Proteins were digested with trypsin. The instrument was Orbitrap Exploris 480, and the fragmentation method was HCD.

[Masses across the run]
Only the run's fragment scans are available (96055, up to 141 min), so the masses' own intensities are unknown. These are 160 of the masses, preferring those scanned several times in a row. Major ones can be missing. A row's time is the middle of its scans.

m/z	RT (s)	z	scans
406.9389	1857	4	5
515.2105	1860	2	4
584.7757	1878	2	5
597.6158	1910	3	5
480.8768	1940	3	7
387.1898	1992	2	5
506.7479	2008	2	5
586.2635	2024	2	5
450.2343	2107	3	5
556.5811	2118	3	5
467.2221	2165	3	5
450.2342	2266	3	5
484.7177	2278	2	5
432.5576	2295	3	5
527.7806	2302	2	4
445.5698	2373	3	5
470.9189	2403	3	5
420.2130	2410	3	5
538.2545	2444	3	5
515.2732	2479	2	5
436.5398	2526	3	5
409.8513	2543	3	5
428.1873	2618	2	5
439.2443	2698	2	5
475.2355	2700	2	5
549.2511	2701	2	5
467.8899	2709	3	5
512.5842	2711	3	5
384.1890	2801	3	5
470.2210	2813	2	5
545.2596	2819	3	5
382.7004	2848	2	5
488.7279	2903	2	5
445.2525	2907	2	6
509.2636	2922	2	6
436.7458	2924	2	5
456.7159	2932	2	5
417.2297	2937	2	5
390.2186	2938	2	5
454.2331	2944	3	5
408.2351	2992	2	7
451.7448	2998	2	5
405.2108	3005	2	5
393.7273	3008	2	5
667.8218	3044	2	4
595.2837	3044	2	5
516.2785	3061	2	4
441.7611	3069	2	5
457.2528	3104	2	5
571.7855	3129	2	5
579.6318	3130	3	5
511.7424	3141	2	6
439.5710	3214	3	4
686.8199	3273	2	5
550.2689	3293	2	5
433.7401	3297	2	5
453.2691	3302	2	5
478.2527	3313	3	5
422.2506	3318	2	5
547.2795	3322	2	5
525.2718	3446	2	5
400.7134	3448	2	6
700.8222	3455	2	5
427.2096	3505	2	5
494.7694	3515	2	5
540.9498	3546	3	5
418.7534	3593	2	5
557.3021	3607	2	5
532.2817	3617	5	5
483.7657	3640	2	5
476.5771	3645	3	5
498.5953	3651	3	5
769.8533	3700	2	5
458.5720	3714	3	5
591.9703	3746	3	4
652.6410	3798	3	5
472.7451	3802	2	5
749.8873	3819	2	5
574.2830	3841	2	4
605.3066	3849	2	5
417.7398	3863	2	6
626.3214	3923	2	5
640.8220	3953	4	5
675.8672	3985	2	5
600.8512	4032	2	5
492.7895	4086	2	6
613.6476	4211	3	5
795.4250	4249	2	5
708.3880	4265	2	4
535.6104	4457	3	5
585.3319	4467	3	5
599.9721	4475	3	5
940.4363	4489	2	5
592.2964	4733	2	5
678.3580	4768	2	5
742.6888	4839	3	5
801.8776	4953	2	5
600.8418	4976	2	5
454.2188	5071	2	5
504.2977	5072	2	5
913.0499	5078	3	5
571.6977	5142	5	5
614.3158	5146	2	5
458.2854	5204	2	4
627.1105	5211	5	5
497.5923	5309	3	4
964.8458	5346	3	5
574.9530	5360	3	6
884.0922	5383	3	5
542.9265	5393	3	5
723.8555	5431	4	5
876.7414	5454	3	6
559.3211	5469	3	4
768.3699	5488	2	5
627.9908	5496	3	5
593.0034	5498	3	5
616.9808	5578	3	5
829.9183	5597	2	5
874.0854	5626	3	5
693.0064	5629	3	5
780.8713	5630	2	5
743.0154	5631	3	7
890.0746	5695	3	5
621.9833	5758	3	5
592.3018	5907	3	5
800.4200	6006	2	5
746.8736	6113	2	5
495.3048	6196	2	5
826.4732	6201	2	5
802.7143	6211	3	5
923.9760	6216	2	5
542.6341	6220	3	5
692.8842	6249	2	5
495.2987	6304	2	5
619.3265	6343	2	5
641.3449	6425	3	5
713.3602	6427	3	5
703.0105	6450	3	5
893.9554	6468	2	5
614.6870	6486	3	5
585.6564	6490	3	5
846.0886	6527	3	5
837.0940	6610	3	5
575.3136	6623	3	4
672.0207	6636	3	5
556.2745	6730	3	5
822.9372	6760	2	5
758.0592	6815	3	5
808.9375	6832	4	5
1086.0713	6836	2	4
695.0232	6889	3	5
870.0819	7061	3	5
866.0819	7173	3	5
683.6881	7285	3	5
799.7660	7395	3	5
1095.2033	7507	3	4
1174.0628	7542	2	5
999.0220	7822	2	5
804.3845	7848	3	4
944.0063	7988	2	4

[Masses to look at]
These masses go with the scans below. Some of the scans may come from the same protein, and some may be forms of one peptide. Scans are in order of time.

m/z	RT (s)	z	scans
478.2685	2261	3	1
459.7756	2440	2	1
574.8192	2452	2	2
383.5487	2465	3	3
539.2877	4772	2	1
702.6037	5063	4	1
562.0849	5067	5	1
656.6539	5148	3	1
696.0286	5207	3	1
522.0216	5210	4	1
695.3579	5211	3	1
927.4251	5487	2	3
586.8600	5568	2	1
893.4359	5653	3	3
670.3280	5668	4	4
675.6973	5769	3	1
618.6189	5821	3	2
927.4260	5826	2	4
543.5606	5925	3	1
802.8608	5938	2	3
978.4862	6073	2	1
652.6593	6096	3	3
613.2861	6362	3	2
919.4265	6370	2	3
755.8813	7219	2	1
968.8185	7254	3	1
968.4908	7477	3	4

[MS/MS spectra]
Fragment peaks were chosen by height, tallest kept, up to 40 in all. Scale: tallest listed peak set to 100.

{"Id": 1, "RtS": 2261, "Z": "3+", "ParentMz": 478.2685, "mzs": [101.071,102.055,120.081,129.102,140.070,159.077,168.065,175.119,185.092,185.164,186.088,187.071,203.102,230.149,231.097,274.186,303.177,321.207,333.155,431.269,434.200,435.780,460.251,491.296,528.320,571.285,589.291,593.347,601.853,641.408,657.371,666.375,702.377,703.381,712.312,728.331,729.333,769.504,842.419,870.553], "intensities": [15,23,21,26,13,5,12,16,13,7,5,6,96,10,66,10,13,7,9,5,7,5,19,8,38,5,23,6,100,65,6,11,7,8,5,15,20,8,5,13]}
Sequence: TEFGQTKPLKGAR, 99%
Ion assignments:
immonium Q 101.071
immonium E 102.055
immonium F 120.081
y1 175.119
internal-GQ 186.088
a2 203.102
internal-TK 230.149
b2 231.097
y3 303.177
y6²⁺ 321.207
internal-FGQ 333.155
y4 431.269
internal-FGQT 434.200
y8²⁺ 435.780
y9-NH3²⁺ 491.296
y10²⁺ 528.320
y11²⁺ 601.853
y6 641.408
y12-H2O²⁺ 657.371
y12²⁺ 666.375
y7 769.504
y8 870.553

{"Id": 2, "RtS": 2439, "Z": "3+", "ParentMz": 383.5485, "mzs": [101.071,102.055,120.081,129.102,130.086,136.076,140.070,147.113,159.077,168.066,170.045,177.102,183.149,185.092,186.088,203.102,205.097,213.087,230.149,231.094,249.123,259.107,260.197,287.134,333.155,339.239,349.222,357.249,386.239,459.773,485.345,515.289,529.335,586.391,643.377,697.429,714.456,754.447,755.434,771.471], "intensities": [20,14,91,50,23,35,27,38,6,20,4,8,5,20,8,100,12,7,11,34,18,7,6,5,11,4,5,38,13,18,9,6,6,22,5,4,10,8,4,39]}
Relative to scan 1, this peptide measures about 284.16 Da lighter. Shared peaks include scan 1's b2. Moved by the same mass, divided by the ion's charge: scan 1's y4 to 147.113 (y1 here), y6 to 357.249 (y3 here), y7 to 485.345 (y4 here), y8 to 586.391 (y5 here), y10²⁺ to 386.239 (y7²⁺ here).
Sequence: TEFGQTKPLK, 99%
Ion assignments:
immonium Q 101.071
immonium E 102.055
immonium F 120.081
y1-H2O 129.102
y1-NH3 130.086
y1 147.113
internal-FG-CO 177.102
internal-GQ 186.088
a2 203.102
internal-FG 205.097
b2-H2O 213.087
internal-TK 230.149
b2 231.094
y2 260.197
internal-GQT 287.134
internal-FGQ 333.155
y3-H2O 339.239
y3 357.249
y7²⁺ 386.239
y8²⁺ 459.773
y4 485.345
y9-H2O²⁺ 515.289
y5 586.391
y6-NH3 697.429
y6 714.456
y7-NH3 754.447
y7 771.471

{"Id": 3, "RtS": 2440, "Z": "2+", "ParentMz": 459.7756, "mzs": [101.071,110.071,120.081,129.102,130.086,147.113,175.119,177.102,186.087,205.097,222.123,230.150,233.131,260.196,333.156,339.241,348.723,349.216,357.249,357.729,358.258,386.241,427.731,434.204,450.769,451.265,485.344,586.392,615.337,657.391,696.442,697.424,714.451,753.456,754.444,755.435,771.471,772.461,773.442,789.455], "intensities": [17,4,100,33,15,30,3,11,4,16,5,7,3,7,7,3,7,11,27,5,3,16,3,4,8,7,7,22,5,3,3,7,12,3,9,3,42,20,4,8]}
Against scan 2, this peptide measures about 230.09 Da lighter. Shared peaks include that scan's y1, y2, y3, y4, y5, y6, y7 and y7²⁺.
Sequence: FGQTKPLK, 99%
Ion assignments:
immonium Q 101.071
immonium F 120.081
y1-H2O 129.102
y1-NH3 130.086
y1 147.113
a2 177.102
internal-GQ 186.087
b2 205.097
internal-TK 230.150
y2 260.196
b3 333.156
y3-H2O 339.241
y6-H2O²⁺ 348.723
y6-NH3²⁺ 349.216
y3 357.249
y6²⁺ 357.729
y7²⁺ 386.241
b4 434.204
p-H2O²⁺ 450.769
p-NH3²⁺ 451.265
y4 485.344
y5 586.392
y6-H2O 696.442
y6-NH3 697.424
y6 714.451
y7-H2O 753.456
y7-NH3 754.444
y7 771.471

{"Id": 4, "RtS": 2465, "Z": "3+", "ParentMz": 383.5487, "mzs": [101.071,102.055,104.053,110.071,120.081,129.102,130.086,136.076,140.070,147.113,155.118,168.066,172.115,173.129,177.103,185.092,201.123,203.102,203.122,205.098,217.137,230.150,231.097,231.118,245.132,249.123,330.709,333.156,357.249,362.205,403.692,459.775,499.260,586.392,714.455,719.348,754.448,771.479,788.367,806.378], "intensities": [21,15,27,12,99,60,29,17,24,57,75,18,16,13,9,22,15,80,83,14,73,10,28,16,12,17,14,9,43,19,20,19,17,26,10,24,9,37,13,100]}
The same precursor as scan 2 and at about the same time. The peaks in common include that scan's b2, y1, y3, y5, y6, y7 and y8²⁺.
Sequence: TEFGQTKPLK, 99%
Ion assignments:
immonium Q 101.071
immonium E 102.055
immonium F 120.081
y1-H2O 129.102
y1-NH3 130.086
y1 147.113
a2 203.102
b2 231.097
internal-FGQ 333.156
y3 357.249
y8²⁺ 459.775
y5 586.392
y6 714.455
y7-NH3 754.448
y7 771.479

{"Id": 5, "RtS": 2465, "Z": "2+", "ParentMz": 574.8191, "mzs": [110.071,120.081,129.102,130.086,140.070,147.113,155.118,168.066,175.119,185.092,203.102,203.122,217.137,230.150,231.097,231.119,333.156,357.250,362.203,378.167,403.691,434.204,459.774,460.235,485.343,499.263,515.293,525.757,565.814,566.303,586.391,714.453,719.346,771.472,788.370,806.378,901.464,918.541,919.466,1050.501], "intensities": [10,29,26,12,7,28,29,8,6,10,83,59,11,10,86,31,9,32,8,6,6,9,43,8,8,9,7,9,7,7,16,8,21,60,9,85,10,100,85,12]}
The same neutral mass as scan 2, at another charge and at about the same time. The peaks in common include that scan's b2, y1, y3, y4, y5, y6, y7 and y8²⁺.
Sequence: TEFGQTKPLK, 99%
Ion assignments:
immonium F 120.081
y1-H2O 129.102
y1-NH3 130.086
y1 147.113
a2 203.102
internal-TK 230.150
b2 231.097
internal-FGQ 333.156
y3 357.250
b3 378.167
internal-FGQT 434.204
y8²⁺ 459.774
y4 485.343
y9-H2O²⁺ 515.293
p-H2O²⁺ 565.814
p-NH3²⁺ 566.303
y5 586.391
y6 714.453
y7 771.472
y8 918.541

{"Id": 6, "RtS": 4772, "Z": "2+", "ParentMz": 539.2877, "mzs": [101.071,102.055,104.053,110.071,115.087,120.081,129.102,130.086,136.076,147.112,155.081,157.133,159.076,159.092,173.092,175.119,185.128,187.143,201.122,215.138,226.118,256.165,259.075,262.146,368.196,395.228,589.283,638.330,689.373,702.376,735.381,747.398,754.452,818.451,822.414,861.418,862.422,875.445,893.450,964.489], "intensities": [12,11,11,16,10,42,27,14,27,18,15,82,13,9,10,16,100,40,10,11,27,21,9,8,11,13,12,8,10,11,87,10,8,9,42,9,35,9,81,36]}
Sequence: LAASPGWFTK, 99%
Ion assignments:
immonium F 120.081
y1-H2O 129.102
y1-NH3 130.086
y1 147.112
internal-PG 155.081
a2 157.133
internal-AS 159.076
immonium W 159.092
b2 185.128
b3 256.165
y6²⁺ 368.196
y3 395.228
y5 638.330
y6 735.381
y7 822.414
y8-H2O 875.445
y8 893.450
y9 964.489

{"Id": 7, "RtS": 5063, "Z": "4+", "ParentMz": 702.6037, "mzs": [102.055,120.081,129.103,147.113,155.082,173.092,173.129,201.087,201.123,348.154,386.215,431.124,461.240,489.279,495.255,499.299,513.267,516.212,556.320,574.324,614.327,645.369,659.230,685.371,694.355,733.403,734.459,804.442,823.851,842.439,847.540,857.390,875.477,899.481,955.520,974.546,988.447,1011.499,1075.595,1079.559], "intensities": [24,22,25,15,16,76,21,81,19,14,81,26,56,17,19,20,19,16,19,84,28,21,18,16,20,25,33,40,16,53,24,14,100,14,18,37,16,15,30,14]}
Sequence: AEAGEDVLSHPHSEEEEILFAQIKK as its M+1 isotope, 90%
Ion assignments:
immonium E 102.055
immonium F 120.081
y1-H2O 129.103
y1 147.113
a2 173.092
b2 201.087
y6 734.459
y14-NH3²⁺ 842.439
y7 847.540
y15²⁺ 899.481

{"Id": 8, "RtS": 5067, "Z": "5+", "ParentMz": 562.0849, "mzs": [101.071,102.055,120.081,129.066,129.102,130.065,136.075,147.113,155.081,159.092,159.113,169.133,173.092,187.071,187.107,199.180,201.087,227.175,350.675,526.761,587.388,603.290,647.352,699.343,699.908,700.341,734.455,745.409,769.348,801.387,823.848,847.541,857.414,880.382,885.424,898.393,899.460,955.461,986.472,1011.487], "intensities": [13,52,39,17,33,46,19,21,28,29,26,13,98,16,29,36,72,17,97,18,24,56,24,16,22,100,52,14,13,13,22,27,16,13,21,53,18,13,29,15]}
Sequence: AEAGEDVLSHPHSEEEEILFAQIKK, 90%
Ion assignments:
immonium Q 101.071
immonium E 102.055
immonium F 120.081
y1-H2O 129.102
y1 147.113
a2 173.092
b2 201.087
y5 587.388
y6 734.455
y7 847.541
Probably mixed in: KAEWPSWTPPAEMR (3+), giving y5 603.290, b6 699.343, y6 700.341, y7 801.387, b7 885.424, b8 986.472

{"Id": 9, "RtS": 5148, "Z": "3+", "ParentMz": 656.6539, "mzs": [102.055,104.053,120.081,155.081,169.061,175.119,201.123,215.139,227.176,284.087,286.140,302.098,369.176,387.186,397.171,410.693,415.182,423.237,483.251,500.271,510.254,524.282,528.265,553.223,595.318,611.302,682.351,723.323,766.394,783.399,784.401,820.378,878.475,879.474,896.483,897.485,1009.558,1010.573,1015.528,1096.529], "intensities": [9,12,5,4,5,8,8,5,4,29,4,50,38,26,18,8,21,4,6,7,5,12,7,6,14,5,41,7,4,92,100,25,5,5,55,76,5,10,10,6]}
Sequence: KEITIAETEMPGLMSC(+57.02)R as its M+2 isotope, 80%
Ion assignments:
immonium E 102.055
immonium M 104.053
y1 175.119
y7²⁺ 410.693
y4 553.223
y6 723.323
y7 820.378
b9 1015.528

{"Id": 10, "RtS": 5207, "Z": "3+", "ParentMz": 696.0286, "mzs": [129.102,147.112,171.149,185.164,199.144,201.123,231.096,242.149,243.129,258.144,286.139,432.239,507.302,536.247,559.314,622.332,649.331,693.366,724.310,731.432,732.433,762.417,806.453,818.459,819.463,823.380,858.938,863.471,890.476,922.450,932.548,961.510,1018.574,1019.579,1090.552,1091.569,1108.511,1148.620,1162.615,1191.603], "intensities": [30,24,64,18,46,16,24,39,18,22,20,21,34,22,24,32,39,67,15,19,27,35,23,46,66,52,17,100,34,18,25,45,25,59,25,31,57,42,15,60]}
Sequence: STEKDYVVADIGLADFGRK as its M+2 isotope, 99%
Ion assignments:
y1-H2O 129.102
y1 147.112
internal-GLA 242.149
internal-VAD 286.139
y8²⁺ 432.239
y4 507.302
y5 622.332
y6 693.366
b6 724.310
y14²⁺ 762.417
y7 806.453
b7 823.380
y8 863.471
b8 922.450
b10 1108.511
y11 1162.615

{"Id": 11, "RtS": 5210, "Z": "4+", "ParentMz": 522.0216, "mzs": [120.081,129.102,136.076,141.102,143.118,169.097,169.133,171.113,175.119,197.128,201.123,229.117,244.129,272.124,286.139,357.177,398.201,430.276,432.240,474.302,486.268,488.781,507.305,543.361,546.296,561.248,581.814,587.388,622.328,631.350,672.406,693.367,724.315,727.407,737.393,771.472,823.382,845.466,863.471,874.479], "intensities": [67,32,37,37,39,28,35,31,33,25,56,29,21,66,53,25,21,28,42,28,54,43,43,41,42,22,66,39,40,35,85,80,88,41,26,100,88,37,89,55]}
Sequence: STEKDYVVADIGLADFGRK as its M+1 isotope, 99%
Ion assignments:
immonium F 120.081
y1-H2O 129.102
immonium Y 136.076
internal-VA-CO 143.118
internal-VA 171.113
internal-DI-CO 201.123
internal-DI 229.117
internal-KD 244.129
b5-H2O²⁺ 272.124
internal-VAD 286.139
internal-ADIG 357.177
y8²⁺ 432.240
y9²⁺ 488.781
y4 507.305
y10²⁺ 546.296
b5 561.248
y11²⁺ 581.814
y5 622.328
y12²⁺ 631.350
y6 693.367
b6 724.315
b7 823.382
y8-H2O 845.466
y8 863.471

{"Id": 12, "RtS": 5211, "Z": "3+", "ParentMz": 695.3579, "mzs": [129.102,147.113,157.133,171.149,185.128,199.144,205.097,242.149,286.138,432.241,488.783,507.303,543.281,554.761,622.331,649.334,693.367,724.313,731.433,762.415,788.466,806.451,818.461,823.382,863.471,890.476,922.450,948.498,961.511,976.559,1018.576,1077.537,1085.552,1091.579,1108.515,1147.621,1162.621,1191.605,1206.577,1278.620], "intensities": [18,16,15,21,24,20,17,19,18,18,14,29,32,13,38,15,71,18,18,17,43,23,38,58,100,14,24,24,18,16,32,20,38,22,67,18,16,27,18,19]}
Sequence: STEKDYVVADIGLADFGRK, 99%
Ion assignments:
y1-H2O 129.102
y1 147.113
internal-LA-CO 157.133
internal-VV-CO 171.149
internal-LA 185.128
internal-VV 199.144
internal-FG 205.097
internal-VAD 286.138
y8²⁺ 432.241
y9²⁺ 488.783
y4 507.303
b10²⁺ 554.761
y5 622.331
y6 693.367
b6 724.313
y14²⁺ 762.415
y7 806.451
b7 823.382
y8 863.471
b8 922.450
y17²⁺ 948.498
y9 976.559
y10 1091.579
b10 1108.515
y11 1162.621
b12 1278.620
Probably mixed in: GAIESLSGDTLVVK (2+), giving b3 242.149, y7 731.433, y8 818.461, y10 1018.576, y11 1147.621

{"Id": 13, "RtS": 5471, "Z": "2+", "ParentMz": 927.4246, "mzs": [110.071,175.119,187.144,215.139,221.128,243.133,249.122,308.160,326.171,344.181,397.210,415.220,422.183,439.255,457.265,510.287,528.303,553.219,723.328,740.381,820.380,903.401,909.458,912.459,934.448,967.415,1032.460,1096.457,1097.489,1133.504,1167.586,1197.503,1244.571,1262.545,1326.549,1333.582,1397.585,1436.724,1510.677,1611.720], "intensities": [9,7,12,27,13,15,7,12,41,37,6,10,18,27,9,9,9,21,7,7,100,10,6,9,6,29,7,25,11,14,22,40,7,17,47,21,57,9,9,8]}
Sequence: EITIAETEM(+15.99)PGLMSC(+57.02)R, 99%
Ion assignments:
y1 175.119
a2 215.139
b2 243.133
b3-H2O 326.171
b3 344.181
internal-TIAE 415.220
y3 422.183
b4-H2O 439.255
b4 457.265
b5-H2O 510.287
b5 528.303
y4 553.219
y6 723.328
b7-H2O 740.381
y7 820.380
y8 967.415
y9-CH4SO 1032.460
y9 1096.457
y10-CH4SO 1133.504
y10 1197.503
y11-CH4SO 1262.545
y11 1326.549
y12-CH4SO 1333.582
y12 1397.585
y13 1510.677
y14 1611.720

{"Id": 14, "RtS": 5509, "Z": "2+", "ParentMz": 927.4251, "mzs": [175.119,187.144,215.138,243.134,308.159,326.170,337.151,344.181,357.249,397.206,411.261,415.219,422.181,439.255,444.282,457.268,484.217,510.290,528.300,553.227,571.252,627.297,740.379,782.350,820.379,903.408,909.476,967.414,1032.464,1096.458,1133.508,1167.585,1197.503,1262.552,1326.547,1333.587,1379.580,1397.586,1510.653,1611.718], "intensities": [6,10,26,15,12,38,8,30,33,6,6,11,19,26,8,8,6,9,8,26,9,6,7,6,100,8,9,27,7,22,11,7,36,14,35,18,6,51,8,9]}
Same precursor as scan 13. Shared peaks include that scan's y4, y7, y8, y9, y10, y11, y12 and y14.
Sequence: EITIAETEM(+15.99)PGLMSC(+57.02)R, 99%
Ion assignments:
y1 175.119
a2 215.138
b2 243.134
b3-H2O 326.170
b3 344.181
internal-TIAE 415.219
y3 422.181
b4-H2O 439.255
b4 457.268
b5-H2O 510.290
b5 528.300
y4 553.227
b7-H2O 740.379
y7 820.379
y8 967.414
y9-CH4SO 1032.464
y9 1096.458
y10-CH4SO 1133.508
y10 1197.503
y11-CH4SO 1262.552
y11 1326.547
y12-CH4SO 1333.587
y12-H2O 1379.580
y12 1397.586
y14 1611.718

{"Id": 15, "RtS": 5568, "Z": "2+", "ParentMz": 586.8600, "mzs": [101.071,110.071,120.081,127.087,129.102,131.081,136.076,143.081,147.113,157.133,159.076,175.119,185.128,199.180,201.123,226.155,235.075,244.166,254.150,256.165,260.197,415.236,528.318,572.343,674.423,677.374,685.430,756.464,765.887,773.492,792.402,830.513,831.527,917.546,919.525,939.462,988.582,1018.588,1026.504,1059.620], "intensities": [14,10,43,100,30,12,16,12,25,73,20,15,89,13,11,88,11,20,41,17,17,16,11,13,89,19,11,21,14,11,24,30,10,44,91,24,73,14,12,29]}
Sequence: IAASGVPVFAIK, 90%
Ion assignments:
immonium F 120.081
y1-H2O 129.102
internal-AS-CO 131.081
internal-AA 143.081
y1 147.113
a2 157.133
internal-AS 159.076
b2 185.128
internal-GVP 254.150
b3 256.165
y2 260.197
internal-PVFA 415.236
internal-PVFAI 528.318
y6 674.423
y7-NH3 756.464
y7 773.492
y8 830.513
y9 917.546
y10 988.582
y11 1059.620

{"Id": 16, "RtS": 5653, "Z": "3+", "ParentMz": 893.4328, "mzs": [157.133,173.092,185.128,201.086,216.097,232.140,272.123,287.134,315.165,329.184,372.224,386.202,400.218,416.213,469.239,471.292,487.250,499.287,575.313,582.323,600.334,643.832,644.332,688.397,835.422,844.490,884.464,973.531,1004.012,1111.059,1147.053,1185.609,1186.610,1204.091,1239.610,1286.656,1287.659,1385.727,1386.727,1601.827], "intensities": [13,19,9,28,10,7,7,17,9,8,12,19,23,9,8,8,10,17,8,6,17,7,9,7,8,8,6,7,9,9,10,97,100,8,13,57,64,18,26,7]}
Sequence: AEAGEDVLSHPHSEEEEILFAQIK, 60%
Ion assignments:
a2 173.092
b2 201.086
b3 272.123
y14²⁺ 835.422
y17²⁺ 1004.012
y19²⁺ 1111.059
y21²⁺ 1204.091
y22²⁺ 1239.610
Probably mixed in: AISGAVTPDEGVITLEGR (2+), giving b2 185.128, y2 232.140, b4 329.184, b5 400.218, b6 499.287, y5 575.313, b7 600.334, y6 688.397, y8 844.490, y9 973.531, y11 1185.609, y12 1286.656, y13 1385.727

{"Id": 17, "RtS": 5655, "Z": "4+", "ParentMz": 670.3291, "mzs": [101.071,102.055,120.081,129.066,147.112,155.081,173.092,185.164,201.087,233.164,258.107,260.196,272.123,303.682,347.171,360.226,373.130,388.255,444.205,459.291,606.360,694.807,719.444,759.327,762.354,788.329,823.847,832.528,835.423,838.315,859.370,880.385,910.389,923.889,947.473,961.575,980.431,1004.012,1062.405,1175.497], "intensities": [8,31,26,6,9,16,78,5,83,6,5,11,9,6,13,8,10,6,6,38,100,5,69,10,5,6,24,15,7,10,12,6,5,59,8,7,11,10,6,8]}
Relative to scan 8, this peptide measures about 128.10 Da lighter. Recurring here: scan 8's b2 and y1. Shifted by that mass: scan 8's y5 to 459.291 (y4 here), y6 to 606.360 (y5 here), y7 to 719.444 (y6 here).
Sequence: AEAGEDVLSHPHSEEEEILFAQIK, 99%
Ion assignments:
immonium Q 101.071
immonium E 102.055
immonium F 120.081
internal-AG 129.066
y1 147.112
a2 173.092
b2 201.087
internal-EAG 258.107
y2 260.196
b3 272.123
y5²⁺ 303.682
internal-FAQ 347.171
y6²⁺ 360.226
y3 388.255
b13³⁺ 444.205
y4 459.291
y5 606.360
y6 719.444
y7 832.528
y14²⁺ 835.423
b16²⁺ 859.370
b17²⁺ 923.889
y16²⁺ 947.473
y8 961.575
b18²⁺ 980.431
y17²⁺ 1004.012

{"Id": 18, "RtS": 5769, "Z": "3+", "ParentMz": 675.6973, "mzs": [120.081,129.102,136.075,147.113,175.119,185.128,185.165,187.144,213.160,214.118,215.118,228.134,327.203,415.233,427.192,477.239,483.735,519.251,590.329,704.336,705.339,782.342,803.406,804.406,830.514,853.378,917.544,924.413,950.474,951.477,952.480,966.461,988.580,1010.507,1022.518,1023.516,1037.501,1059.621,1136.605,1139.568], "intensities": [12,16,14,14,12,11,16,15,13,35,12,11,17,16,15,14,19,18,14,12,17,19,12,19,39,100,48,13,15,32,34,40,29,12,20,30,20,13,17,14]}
Relative to scan 15, this peptide measures about 852.36 Da heavier. Shared peaks include scan 15's y1, y8, y9, y10 and y11. Shifted by that mass: scan 15's b2 to 1037.501 (b11 here).
Sequence: STQDHAAAAIAASGVPVFAIK, 90%
Ion assignments:
immonium F 120.081
y1-H2O 129.102
y1 147.113
internal-AI 185.128
internal-AAA 214.118
internal-AAAI 327.203
internal-PVFA 415.233
b9²⁺ 427.192
b10²⁺ 483.735
b11²⁺ 519.251
b8 782.342
y8 830.514
b9 853.378
y9 917.544
b10 966.461
y10 988.580
b11 1037.501
y11 1059.621

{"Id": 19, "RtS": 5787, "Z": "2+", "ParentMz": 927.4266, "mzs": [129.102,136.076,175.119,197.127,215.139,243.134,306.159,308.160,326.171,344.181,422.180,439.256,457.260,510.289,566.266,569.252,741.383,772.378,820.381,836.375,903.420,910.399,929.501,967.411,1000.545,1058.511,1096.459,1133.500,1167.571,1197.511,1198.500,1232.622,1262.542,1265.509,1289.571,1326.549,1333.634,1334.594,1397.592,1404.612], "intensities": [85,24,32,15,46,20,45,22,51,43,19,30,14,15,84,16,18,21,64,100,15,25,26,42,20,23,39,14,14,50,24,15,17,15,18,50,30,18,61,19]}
Same precursor as scan 14, but 5 min later. A modification may sit on another residue here, which would move the fragments between the two sites. Shared peaks include that scan's b3, y1, y3, y8, y9, y10, y11 and y12.
Sequence: EITIAETEMPGLM(+15.99)SC(+57.02)R, 75%; else EITIAETEM(+15.99)PGLMSC(+57.02)R, 25%
The peaks do not settle the modification site.
Ion assignments for the first candidate:
y1 175.119
a2 215.139
b2 243.134
b3-H2O 326.171
b3 344.181
y3 422.180
b4-H2O 439.256
b5-H2O 510.289
y7-CH4SO 772.378
y7 836.375
y8-CH4SO 903.420
y8 967.411
y9 1096.459
y10-CH4SO 1133.500
y10 1197.511
y11-CH4SO 1262.542
y11 1326.549
y12 1397.592

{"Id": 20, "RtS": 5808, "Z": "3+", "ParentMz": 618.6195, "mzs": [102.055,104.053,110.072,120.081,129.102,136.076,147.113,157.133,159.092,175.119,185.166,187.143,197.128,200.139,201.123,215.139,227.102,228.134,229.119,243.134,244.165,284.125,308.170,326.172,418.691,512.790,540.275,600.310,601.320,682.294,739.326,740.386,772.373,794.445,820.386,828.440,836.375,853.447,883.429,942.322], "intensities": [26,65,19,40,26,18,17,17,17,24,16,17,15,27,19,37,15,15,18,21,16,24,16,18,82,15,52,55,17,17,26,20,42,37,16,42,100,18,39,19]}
Sequence: EITIAETEMPGLM(+15.99)SC(+57.02)R, 90%
Ion assignments:
a1 102.055
immonium M 104.053
y1 175.119
a2 215.139
b2 243.134
b3-H2O 326.172
y7²⁺ 418.691
y6 739.326
b7-H2O 740.386
y7-CH4SO 772.373
y7 836.375

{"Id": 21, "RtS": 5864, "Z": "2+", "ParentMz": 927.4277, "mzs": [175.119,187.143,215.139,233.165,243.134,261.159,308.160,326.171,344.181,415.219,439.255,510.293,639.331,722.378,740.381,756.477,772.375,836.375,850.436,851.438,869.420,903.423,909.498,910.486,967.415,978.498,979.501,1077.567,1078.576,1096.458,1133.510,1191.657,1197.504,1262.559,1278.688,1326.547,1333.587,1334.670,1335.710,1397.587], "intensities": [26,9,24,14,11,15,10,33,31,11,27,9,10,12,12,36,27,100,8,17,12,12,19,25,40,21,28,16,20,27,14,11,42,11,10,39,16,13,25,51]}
The same neutral mass as scan 20, in a different charge state. The peaks in common include scan 20's b2, y1 and y7.
Sequence: EITIAETEMPGLM(+15.99)SC(+57.02)R, 99%
Ion assignments:
y1 175.119
a2 215.139
b2 243.134
b3-H2O 326.171
b3 344.181
internal-TIAE 415.219
b4-H2O 439.255
b5-H2O 510.293
b6-H2O 639.331
b7-H2O 740.381
y7-CH4SO 772.375
y7 836.375
b8-H2O 869.420
y8-CH4SO 903.423
y8 967.415
y9 1096.458
y10-CH4SO 1133.510
y10 1197.504
y11 1326.547
y12-CH4SO 1333.587
y12 1397.587

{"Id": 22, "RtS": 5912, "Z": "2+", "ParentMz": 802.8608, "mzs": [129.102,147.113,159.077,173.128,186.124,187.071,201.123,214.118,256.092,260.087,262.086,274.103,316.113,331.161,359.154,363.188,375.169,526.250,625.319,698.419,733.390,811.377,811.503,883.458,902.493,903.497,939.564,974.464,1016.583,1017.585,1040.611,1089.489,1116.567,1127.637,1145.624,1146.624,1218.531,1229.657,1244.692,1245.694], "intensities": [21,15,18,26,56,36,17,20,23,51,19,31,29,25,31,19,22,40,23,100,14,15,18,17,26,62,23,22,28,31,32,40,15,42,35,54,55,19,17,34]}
Sequence: GESLEDYWVYTDK, 99%
Ion assignments:
y1-H2O 129.102
y1 147.113
a2 159.077
b2 187.071
b3-H2O 256.092
b3 274.103
y3 363.188
y4 526.250
y5 625.319
y7 974.464
y8 1089.489
y9 1218.531
Probably mixed in: AEDYSTQIPLELAR (2+), giving b3 316.113, y6 698.419, y7 811.503, y8 939.564, y9 1040.611, y10 1127.637

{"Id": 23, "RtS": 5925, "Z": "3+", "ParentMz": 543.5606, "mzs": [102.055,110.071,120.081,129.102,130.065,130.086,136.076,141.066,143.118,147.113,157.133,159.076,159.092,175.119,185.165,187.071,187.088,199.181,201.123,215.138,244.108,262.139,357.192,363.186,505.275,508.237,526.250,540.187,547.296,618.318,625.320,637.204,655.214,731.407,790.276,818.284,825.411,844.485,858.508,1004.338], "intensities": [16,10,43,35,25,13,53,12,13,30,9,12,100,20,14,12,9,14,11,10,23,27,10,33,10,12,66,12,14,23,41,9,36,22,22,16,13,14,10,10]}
Against scan 22, this peptide measures about 23.95 Da heavier. Recurring here: that scan's b2, y1, y3, y4 and y5.
Sequence: GESLEDYWVYTDK, carrying an aluminium ion in place of three protons (+23.958 Da) at an undetermined site, 90%
Ion assignments:
immonium E 102.055
y1-H2O 129.102
y1-NH3 130.086
immonium Y 136.076
y1 147.113
a2 159.076
immonium W 159.092
b2 187.071
internal-SL 201.123
y2 262.139
y3 363.186
y4-H2O 508.237
y4 526.250
b5 540.187
y5 625.320
b6-H2O 637.204
b6 655.214
b7 818.284

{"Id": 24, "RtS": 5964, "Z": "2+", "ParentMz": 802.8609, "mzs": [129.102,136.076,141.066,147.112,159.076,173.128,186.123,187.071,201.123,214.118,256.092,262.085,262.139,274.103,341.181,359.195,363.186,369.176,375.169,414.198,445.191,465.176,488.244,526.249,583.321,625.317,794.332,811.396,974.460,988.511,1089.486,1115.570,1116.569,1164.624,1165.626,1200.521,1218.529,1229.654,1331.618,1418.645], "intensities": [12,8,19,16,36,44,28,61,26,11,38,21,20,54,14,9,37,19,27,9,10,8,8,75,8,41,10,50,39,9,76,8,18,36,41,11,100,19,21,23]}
Same precursor as scan 22. The peaks in common include scan 22's b3, y1, y3, y4, y5, y7, y8 and y9.
Sequence: GESLEDYWVYTDK, 99%
Ion assignments:
y1-H2O 129.102
immonium Y 136.076
y1 147.112
a2 159.076
internal-SL-CO 173.128
b2 187.071
internal-SL 201.123
b3-H2O 256.092
y2 262.139
b3 274.103
y3 363.186
b4-H2O 369.176
internal-SLED 445.191
internal-DYW 465.176
y4 526.249
y5 625.317
y6 811.396
y7 974.460
y8 1089.486
y9-H2O 1200.521
y9 1218.529
y10 1331.618
y11 1418.645

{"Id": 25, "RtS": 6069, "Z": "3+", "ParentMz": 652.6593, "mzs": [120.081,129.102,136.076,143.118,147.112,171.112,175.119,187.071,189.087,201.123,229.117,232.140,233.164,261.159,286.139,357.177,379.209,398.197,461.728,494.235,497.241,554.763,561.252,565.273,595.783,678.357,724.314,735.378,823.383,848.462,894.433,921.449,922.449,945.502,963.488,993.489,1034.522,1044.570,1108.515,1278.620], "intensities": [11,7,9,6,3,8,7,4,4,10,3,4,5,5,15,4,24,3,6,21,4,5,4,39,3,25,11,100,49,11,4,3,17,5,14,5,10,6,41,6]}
Against scan 12, the neutral mass is about 128.10 Da lighter. Recurring here: scan 12's b6, b7, b8, b10, b10²⁺ and b12. Moved by the same mass: that scan's y4 to 379.209 (y3 here), y5 to 494.235 (y4 here), y6 to 565.273 (y5 here), y7 to 678.357 (y6 here), y8 to 735.378 (y7 here).
Sequence: STEKDYVVADIGLADFGR, 99%
Ion assignments:
immonium F 120.081
immonium Y 136.076
internal-VA-CO 143.118
internal-VA 171.112
y1 175.119
internal-AD 187.071
b2 189.087
internal-DI-CO 201.123
internal-DI 229.117
y2 232.140
internal-VAD 286.139
internal-ADIG 357.177
y3 379.209
b8²⁺ 461.728
y4 494.235
b10²⁺ 554.763
b5 561.252
y5 565.273
y6 678.357
b6 724.314
y7 735.378
b7 823.383
y8 848.462
b8 922.449
y9 963.488
b9 993.489
y10 1034.522
b10 1108.515
b12 1278.620

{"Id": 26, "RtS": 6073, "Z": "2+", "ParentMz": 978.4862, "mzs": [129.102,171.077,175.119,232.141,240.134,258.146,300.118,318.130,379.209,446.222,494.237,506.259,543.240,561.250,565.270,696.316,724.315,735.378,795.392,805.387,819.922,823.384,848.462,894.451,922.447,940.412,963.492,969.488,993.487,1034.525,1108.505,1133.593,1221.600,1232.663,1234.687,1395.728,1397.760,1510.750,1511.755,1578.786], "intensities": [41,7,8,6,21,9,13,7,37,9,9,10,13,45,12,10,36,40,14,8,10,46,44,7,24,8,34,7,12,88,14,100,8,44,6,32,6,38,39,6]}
Same neutral mass as scan 25, at another charge and at about the same time. The peaks in common include scan 25's y2, y3, y4, y5, y7, y8, y9 and y10.
Sequence: STEKDYVVADIGLADFGR, 99%
Ion assignments:
b2-H2O 171.077
y1 175.119
y2 232.141
internal-EK-H2O 240.134
internal-EK 258.146
b3-H2O 300.118
b3 318.130
y3 379.209
b4 446.222
y4 494.237
internal-KDYV 506.259
b5-H2O 543.240
b5 561.250
y5 565.270
a6 696.316
b6 724.315
y7 735.378
a7 795.392
y15²⁺ 819.922
b7 823.384
y8 848.462
a8 894.451
b8 922.447
y9 963.492
p-H2O²⁺ 969.488
b9 993.487
y10 1034.525
b10 1108.505
y11 1133.593
b11 1221.600
y12 1232.663
y13 1395.728
y14 1510.750
y14 iso1 1511.755

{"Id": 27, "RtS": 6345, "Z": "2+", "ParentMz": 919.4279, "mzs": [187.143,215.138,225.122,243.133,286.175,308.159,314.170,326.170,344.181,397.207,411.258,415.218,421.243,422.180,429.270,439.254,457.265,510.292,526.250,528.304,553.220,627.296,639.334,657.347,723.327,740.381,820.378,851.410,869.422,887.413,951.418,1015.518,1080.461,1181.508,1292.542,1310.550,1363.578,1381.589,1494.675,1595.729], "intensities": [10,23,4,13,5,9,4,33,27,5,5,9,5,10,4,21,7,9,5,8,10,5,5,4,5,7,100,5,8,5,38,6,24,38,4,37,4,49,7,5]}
Against scan 13, this peptide measures about 15.99 Da lighter. Shared peaks include scan 13's b2, b3, b4, b5, y3, y4, y6 and y7. Shifted by that mass: that scan's y8 to 951.418, y9 to 1080.461, y10 to 1181.508, y11 to 1310.550, y12 to 1381.589.
Sequence: EITIAETEMPGLMSC(+57.02)R, 99%
Ion assignments:
a2 215.138
b2-H2O 225.122
b2 243.133
internal-TIA 286.175
internal-IAE 314.170
b3-H2O 326.170
b3 344.181
internal-TIAE 415.218
y3 422.180
a4 429.270
b4-H2O 439.254
b4 457.265
b5-H2O 510.292
b5 528.304
y4 553.220
b6-H2O 639.334
b6 657.347
y6 723.327
b7-H2O 740.381
y7 820.378
b8-H2O 869.422
y8 951.418
y9 1080.461
y10 1181.508
y11-H2O 1292.542
y11 1310.550
y12-H2O 1363.578
y12 1381.589
y13 1494.675
y14 1595.729

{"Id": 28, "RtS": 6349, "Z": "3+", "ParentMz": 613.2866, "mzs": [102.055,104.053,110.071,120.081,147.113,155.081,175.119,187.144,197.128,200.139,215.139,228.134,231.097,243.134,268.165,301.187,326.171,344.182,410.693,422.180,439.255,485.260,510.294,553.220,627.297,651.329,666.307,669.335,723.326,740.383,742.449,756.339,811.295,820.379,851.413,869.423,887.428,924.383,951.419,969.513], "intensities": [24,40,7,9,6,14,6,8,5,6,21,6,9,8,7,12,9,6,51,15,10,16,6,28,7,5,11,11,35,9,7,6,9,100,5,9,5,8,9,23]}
Same neutral mass as scan 27, at another charge and at about the same time. The peaks in common include that scan's b2, b3, y3, y4, y6, y7 and y8.
Sequence: EITIAETEMPGLMSC(+57.02)R, 99%
Ion assignments:
a1 102.055
immonium M 104.053
internal-PG 155.081
y1 175.119
a2 215.139
internal-ET 231.097
b2 243.134
internal-PGL 268.165
b3-H2O 326.171
b3 344.182
y7²⁺ 410.693
y3 422.180
b4-H2O 439.255
b5-H2O 510.294
y4 553.220
y5 666.307
y6 723.326
b7-H2O 740.383
y7 820.379
b8-H2O 869.423
b8 887.428
y8 951.419

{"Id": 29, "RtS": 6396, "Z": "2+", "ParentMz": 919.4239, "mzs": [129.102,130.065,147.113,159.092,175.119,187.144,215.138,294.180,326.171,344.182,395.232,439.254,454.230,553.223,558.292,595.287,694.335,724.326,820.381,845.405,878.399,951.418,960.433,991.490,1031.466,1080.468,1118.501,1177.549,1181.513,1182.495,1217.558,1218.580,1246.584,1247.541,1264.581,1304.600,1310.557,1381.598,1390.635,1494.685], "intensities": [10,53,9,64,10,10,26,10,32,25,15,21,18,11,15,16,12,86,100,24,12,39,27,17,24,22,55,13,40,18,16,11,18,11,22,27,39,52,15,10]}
The same neutral mass as scan 28, at another charge. Shared peaks include scan 28's b3, y1, y4, y7 and y8.
Sequence: EITIAETEMPGLMSC(+57.02)R, 99%
Ion assignments:
y1 175.119
a2 215.138
b3-H2O 326.171
b3 344.182
b4-H2O 439.254
y4 553.223
y7 820.381
y8 951.418
y9 1080.468
y10 1181.513
y11 1310.557
y12 1381.598
y13 1494.685
Probably mixed in: HGGTEIEPGLADSWSVSADGTEYTFK (3+), giving y1 147.113, y2 294.180, y3 395.232, y4 558.292, b6 595.287, b7 724.326, y7 845.405, b9 878.399, y8 960.433, b10 991.490, y9 1031.466, y10 1118.501, b12 1177.549, b13 1264.581, y12 1304.600

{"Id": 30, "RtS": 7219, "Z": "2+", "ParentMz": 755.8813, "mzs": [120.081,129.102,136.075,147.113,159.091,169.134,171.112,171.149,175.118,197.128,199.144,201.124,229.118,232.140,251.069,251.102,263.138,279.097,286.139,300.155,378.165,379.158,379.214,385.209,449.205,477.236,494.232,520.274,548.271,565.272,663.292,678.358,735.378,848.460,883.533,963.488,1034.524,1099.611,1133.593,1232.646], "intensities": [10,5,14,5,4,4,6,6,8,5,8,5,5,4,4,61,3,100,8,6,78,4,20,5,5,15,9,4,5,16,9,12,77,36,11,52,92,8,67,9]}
Relative to scan 25, this peptide measures about 445.21 Da lighter. The peaks in common include that scan's y2, y4, y5, y6, y7, y8, y9 and y10. Moved by the same mass: that scan's b7 to 378.165 (b3 here), b8 to 477.236 (b4 here), b9 to 548.271 (b5 here), b10 to 663.292 (b6 here).
Sequence: DYVVADIGLADFGR, 99%
Ion assignments:
immonium F 120.081
immonium Y 136.075
internal-VA 171.112
internal-VV-CO 171.149
y1 175.118
internal-VV 199.144
internal-DI-CO 201.124
internal-DI 229.118
y2 232.140
a2 251.102
internal-YV 263.138
b2 279.097
internal-VAD 286.139
internal-ADI 300.155
b3 378.165
internal-VVAD 385.209
b4 477.236
y4 494.232
a5 520.274
b5 548.271
y5 565.272
b6 663.292
y6 678.358
y7 735.378
y8 848.460
y9 963.488
y10 1034.524
y11 1133.593
y12 1232.646

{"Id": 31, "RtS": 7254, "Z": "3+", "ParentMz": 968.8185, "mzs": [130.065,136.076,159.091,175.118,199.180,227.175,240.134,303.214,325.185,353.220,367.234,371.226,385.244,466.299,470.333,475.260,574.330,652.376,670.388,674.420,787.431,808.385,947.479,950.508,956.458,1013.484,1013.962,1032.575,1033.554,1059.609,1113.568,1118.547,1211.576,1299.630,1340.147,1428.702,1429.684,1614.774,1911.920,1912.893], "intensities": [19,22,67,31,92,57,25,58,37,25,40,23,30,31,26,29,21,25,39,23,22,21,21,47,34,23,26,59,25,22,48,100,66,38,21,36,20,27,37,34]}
Sequence: WASC(+57.02)N(+0.98)IFSTQDHAAAAIAASGVPVFAIK, 20%; else WASC(+57.02)NIFSTQDHAAAAIAASGVPVFAIK as its M+1 isotope, 5%
Ion assignments for the first candidate:
immonium W 159.091
y6 674.420
y11 1059.609

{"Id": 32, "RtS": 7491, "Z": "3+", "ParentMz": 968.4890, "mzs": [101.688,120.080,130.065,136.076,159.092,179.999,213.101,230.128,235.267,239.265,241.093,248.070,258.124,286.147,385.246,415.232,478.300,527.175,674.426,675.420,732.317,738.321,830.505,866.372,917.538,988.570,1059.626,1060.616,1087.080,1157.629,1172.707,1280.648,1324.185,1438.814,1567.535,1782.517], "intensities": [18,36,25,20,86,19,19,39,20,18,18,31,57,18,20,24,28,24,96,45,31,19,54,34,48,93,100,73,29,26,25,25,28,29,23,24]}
Compared with scan 18, this peptide measures about 878.38 Da heavier. The peaks in common include scan 18's y8, y9, y10 and y11. Shifted by that mass, divided by the ion's charge: that scan's b9²⁺ to 866.372 (b16²⁺ here).
Sequence: WASC(+57.02)NIFSTQDHAAAAIAASGVPVFAIK, 90%
Ion assignments:
immonium F 120.080
immonium W 159.092
a2 230.128
internal-SC(+57.02) 248.070
b2 258.124
internal-PVFA 415.232
y4 478.300
y6 674.426
b6 732.317
y8 830.505
b16²⁺ 866.372
y9 917.538
y10 988.570
y11 1059.626
y12 1172.707
y16-H2O 1438.814

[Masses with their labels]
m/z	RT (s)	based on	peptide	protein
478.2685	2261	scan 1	TEFGQTKPLKGAR	ahcY
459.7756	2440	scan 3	FGQTKPLK	ahcY
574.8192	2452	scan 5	TEFGQTKPLK	ahcY
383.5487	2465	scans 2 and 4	TEFGQTKPLK	ahcY
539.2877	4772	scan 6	LAASPGWFTK	ahcY
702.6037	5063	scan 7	AEAGEDVLSHPHSEEEEILFAQIKK as its M+1 isotope	ahcY
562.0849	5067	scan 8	AEAGEDVLSHPHSEEEEILFAQIKK	ahcY
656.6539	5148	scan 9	KEITIAETEMPGLMSC(+57.02)R as its M+2 isotope (uncertain)	ahcY, if the peptide is right
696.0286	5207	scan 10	STEKDYVVADIGLADFGRK as its M+2 isotope	ahcY
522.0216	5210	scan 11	STEKDYVVADIGLADFGRK as its M+1 isotope	ahcY
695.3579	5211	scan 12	STEKDYVVADIGLADFGRK	ahcY
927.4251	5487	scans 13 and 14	EITIAETEM(+15.99)PGLMSC(+57.02)R	ahcY
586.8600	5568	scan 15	IAASGVPVFAIK	ahcY
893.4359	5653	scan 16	AEAGEDVLSHPHSEEEEILFAQIK (uncertain)	ahcY, if the peptide is right
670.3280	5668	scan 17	AEAGEDVLSHPHSEEEEILFAQIK	ahcY
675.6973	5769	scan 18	STQDHAAAAIAASGVPVFAIK	ahcY
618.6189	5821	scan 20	EITIAETEMPGLM(+15.99)SC(+57.02)R	ahcY
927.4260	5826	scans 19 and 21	EITIAETEMPGLM(+15.99)SC(+57.02)R	ahcY
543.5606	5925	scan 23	GESLEDYWVYTDK with an aluminium ion in place of three protons (+23.958 Da) (unlocalised)	ahcY
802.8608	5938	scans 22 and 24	GESLEDYWVYTDK	ahcY
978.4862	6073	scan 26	STEKDYVVADIGLADFGR	ahcY
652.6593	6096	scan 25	STEKDYVVADIGLADFGR	ahcY
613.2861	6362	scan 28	EITIAETEMPGLMSC(+57.02)R	ahcY
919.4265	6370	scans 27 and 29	EITIAETEMPGLMSC(+57.02)R	ahcY
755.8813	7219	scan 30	DYVVADIGLADFGR	ahcY
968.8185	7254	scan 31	WASC(+57.02)N(+0.98)IFSTQDHAAAAIAASGVPVFAIK (only a guess)	ahcY, if the peptide is right
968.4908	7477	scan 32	WASC(+57.02)NIFSTQDHAAAAIAASGVPVFAIK	ahcY

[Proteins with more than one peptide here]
- Scans 1, 2, 3, 4, 5, 6, 7, 8, 10, 11, 12, 13, 14, 15, 17, 18, 19, 20, 21, 22, 23, 24, 25, 26, 27, 28, 29, 30 and 32: 14 peptides of Adenosylhomocysteinase (ahcY, Q1MNC6, Rhizobium johnstonii). These scans cover residues 2-49, 76-116, 146-170 and 172-181 of its 466 residues. Scans 9, 16 and 31 may belong here too.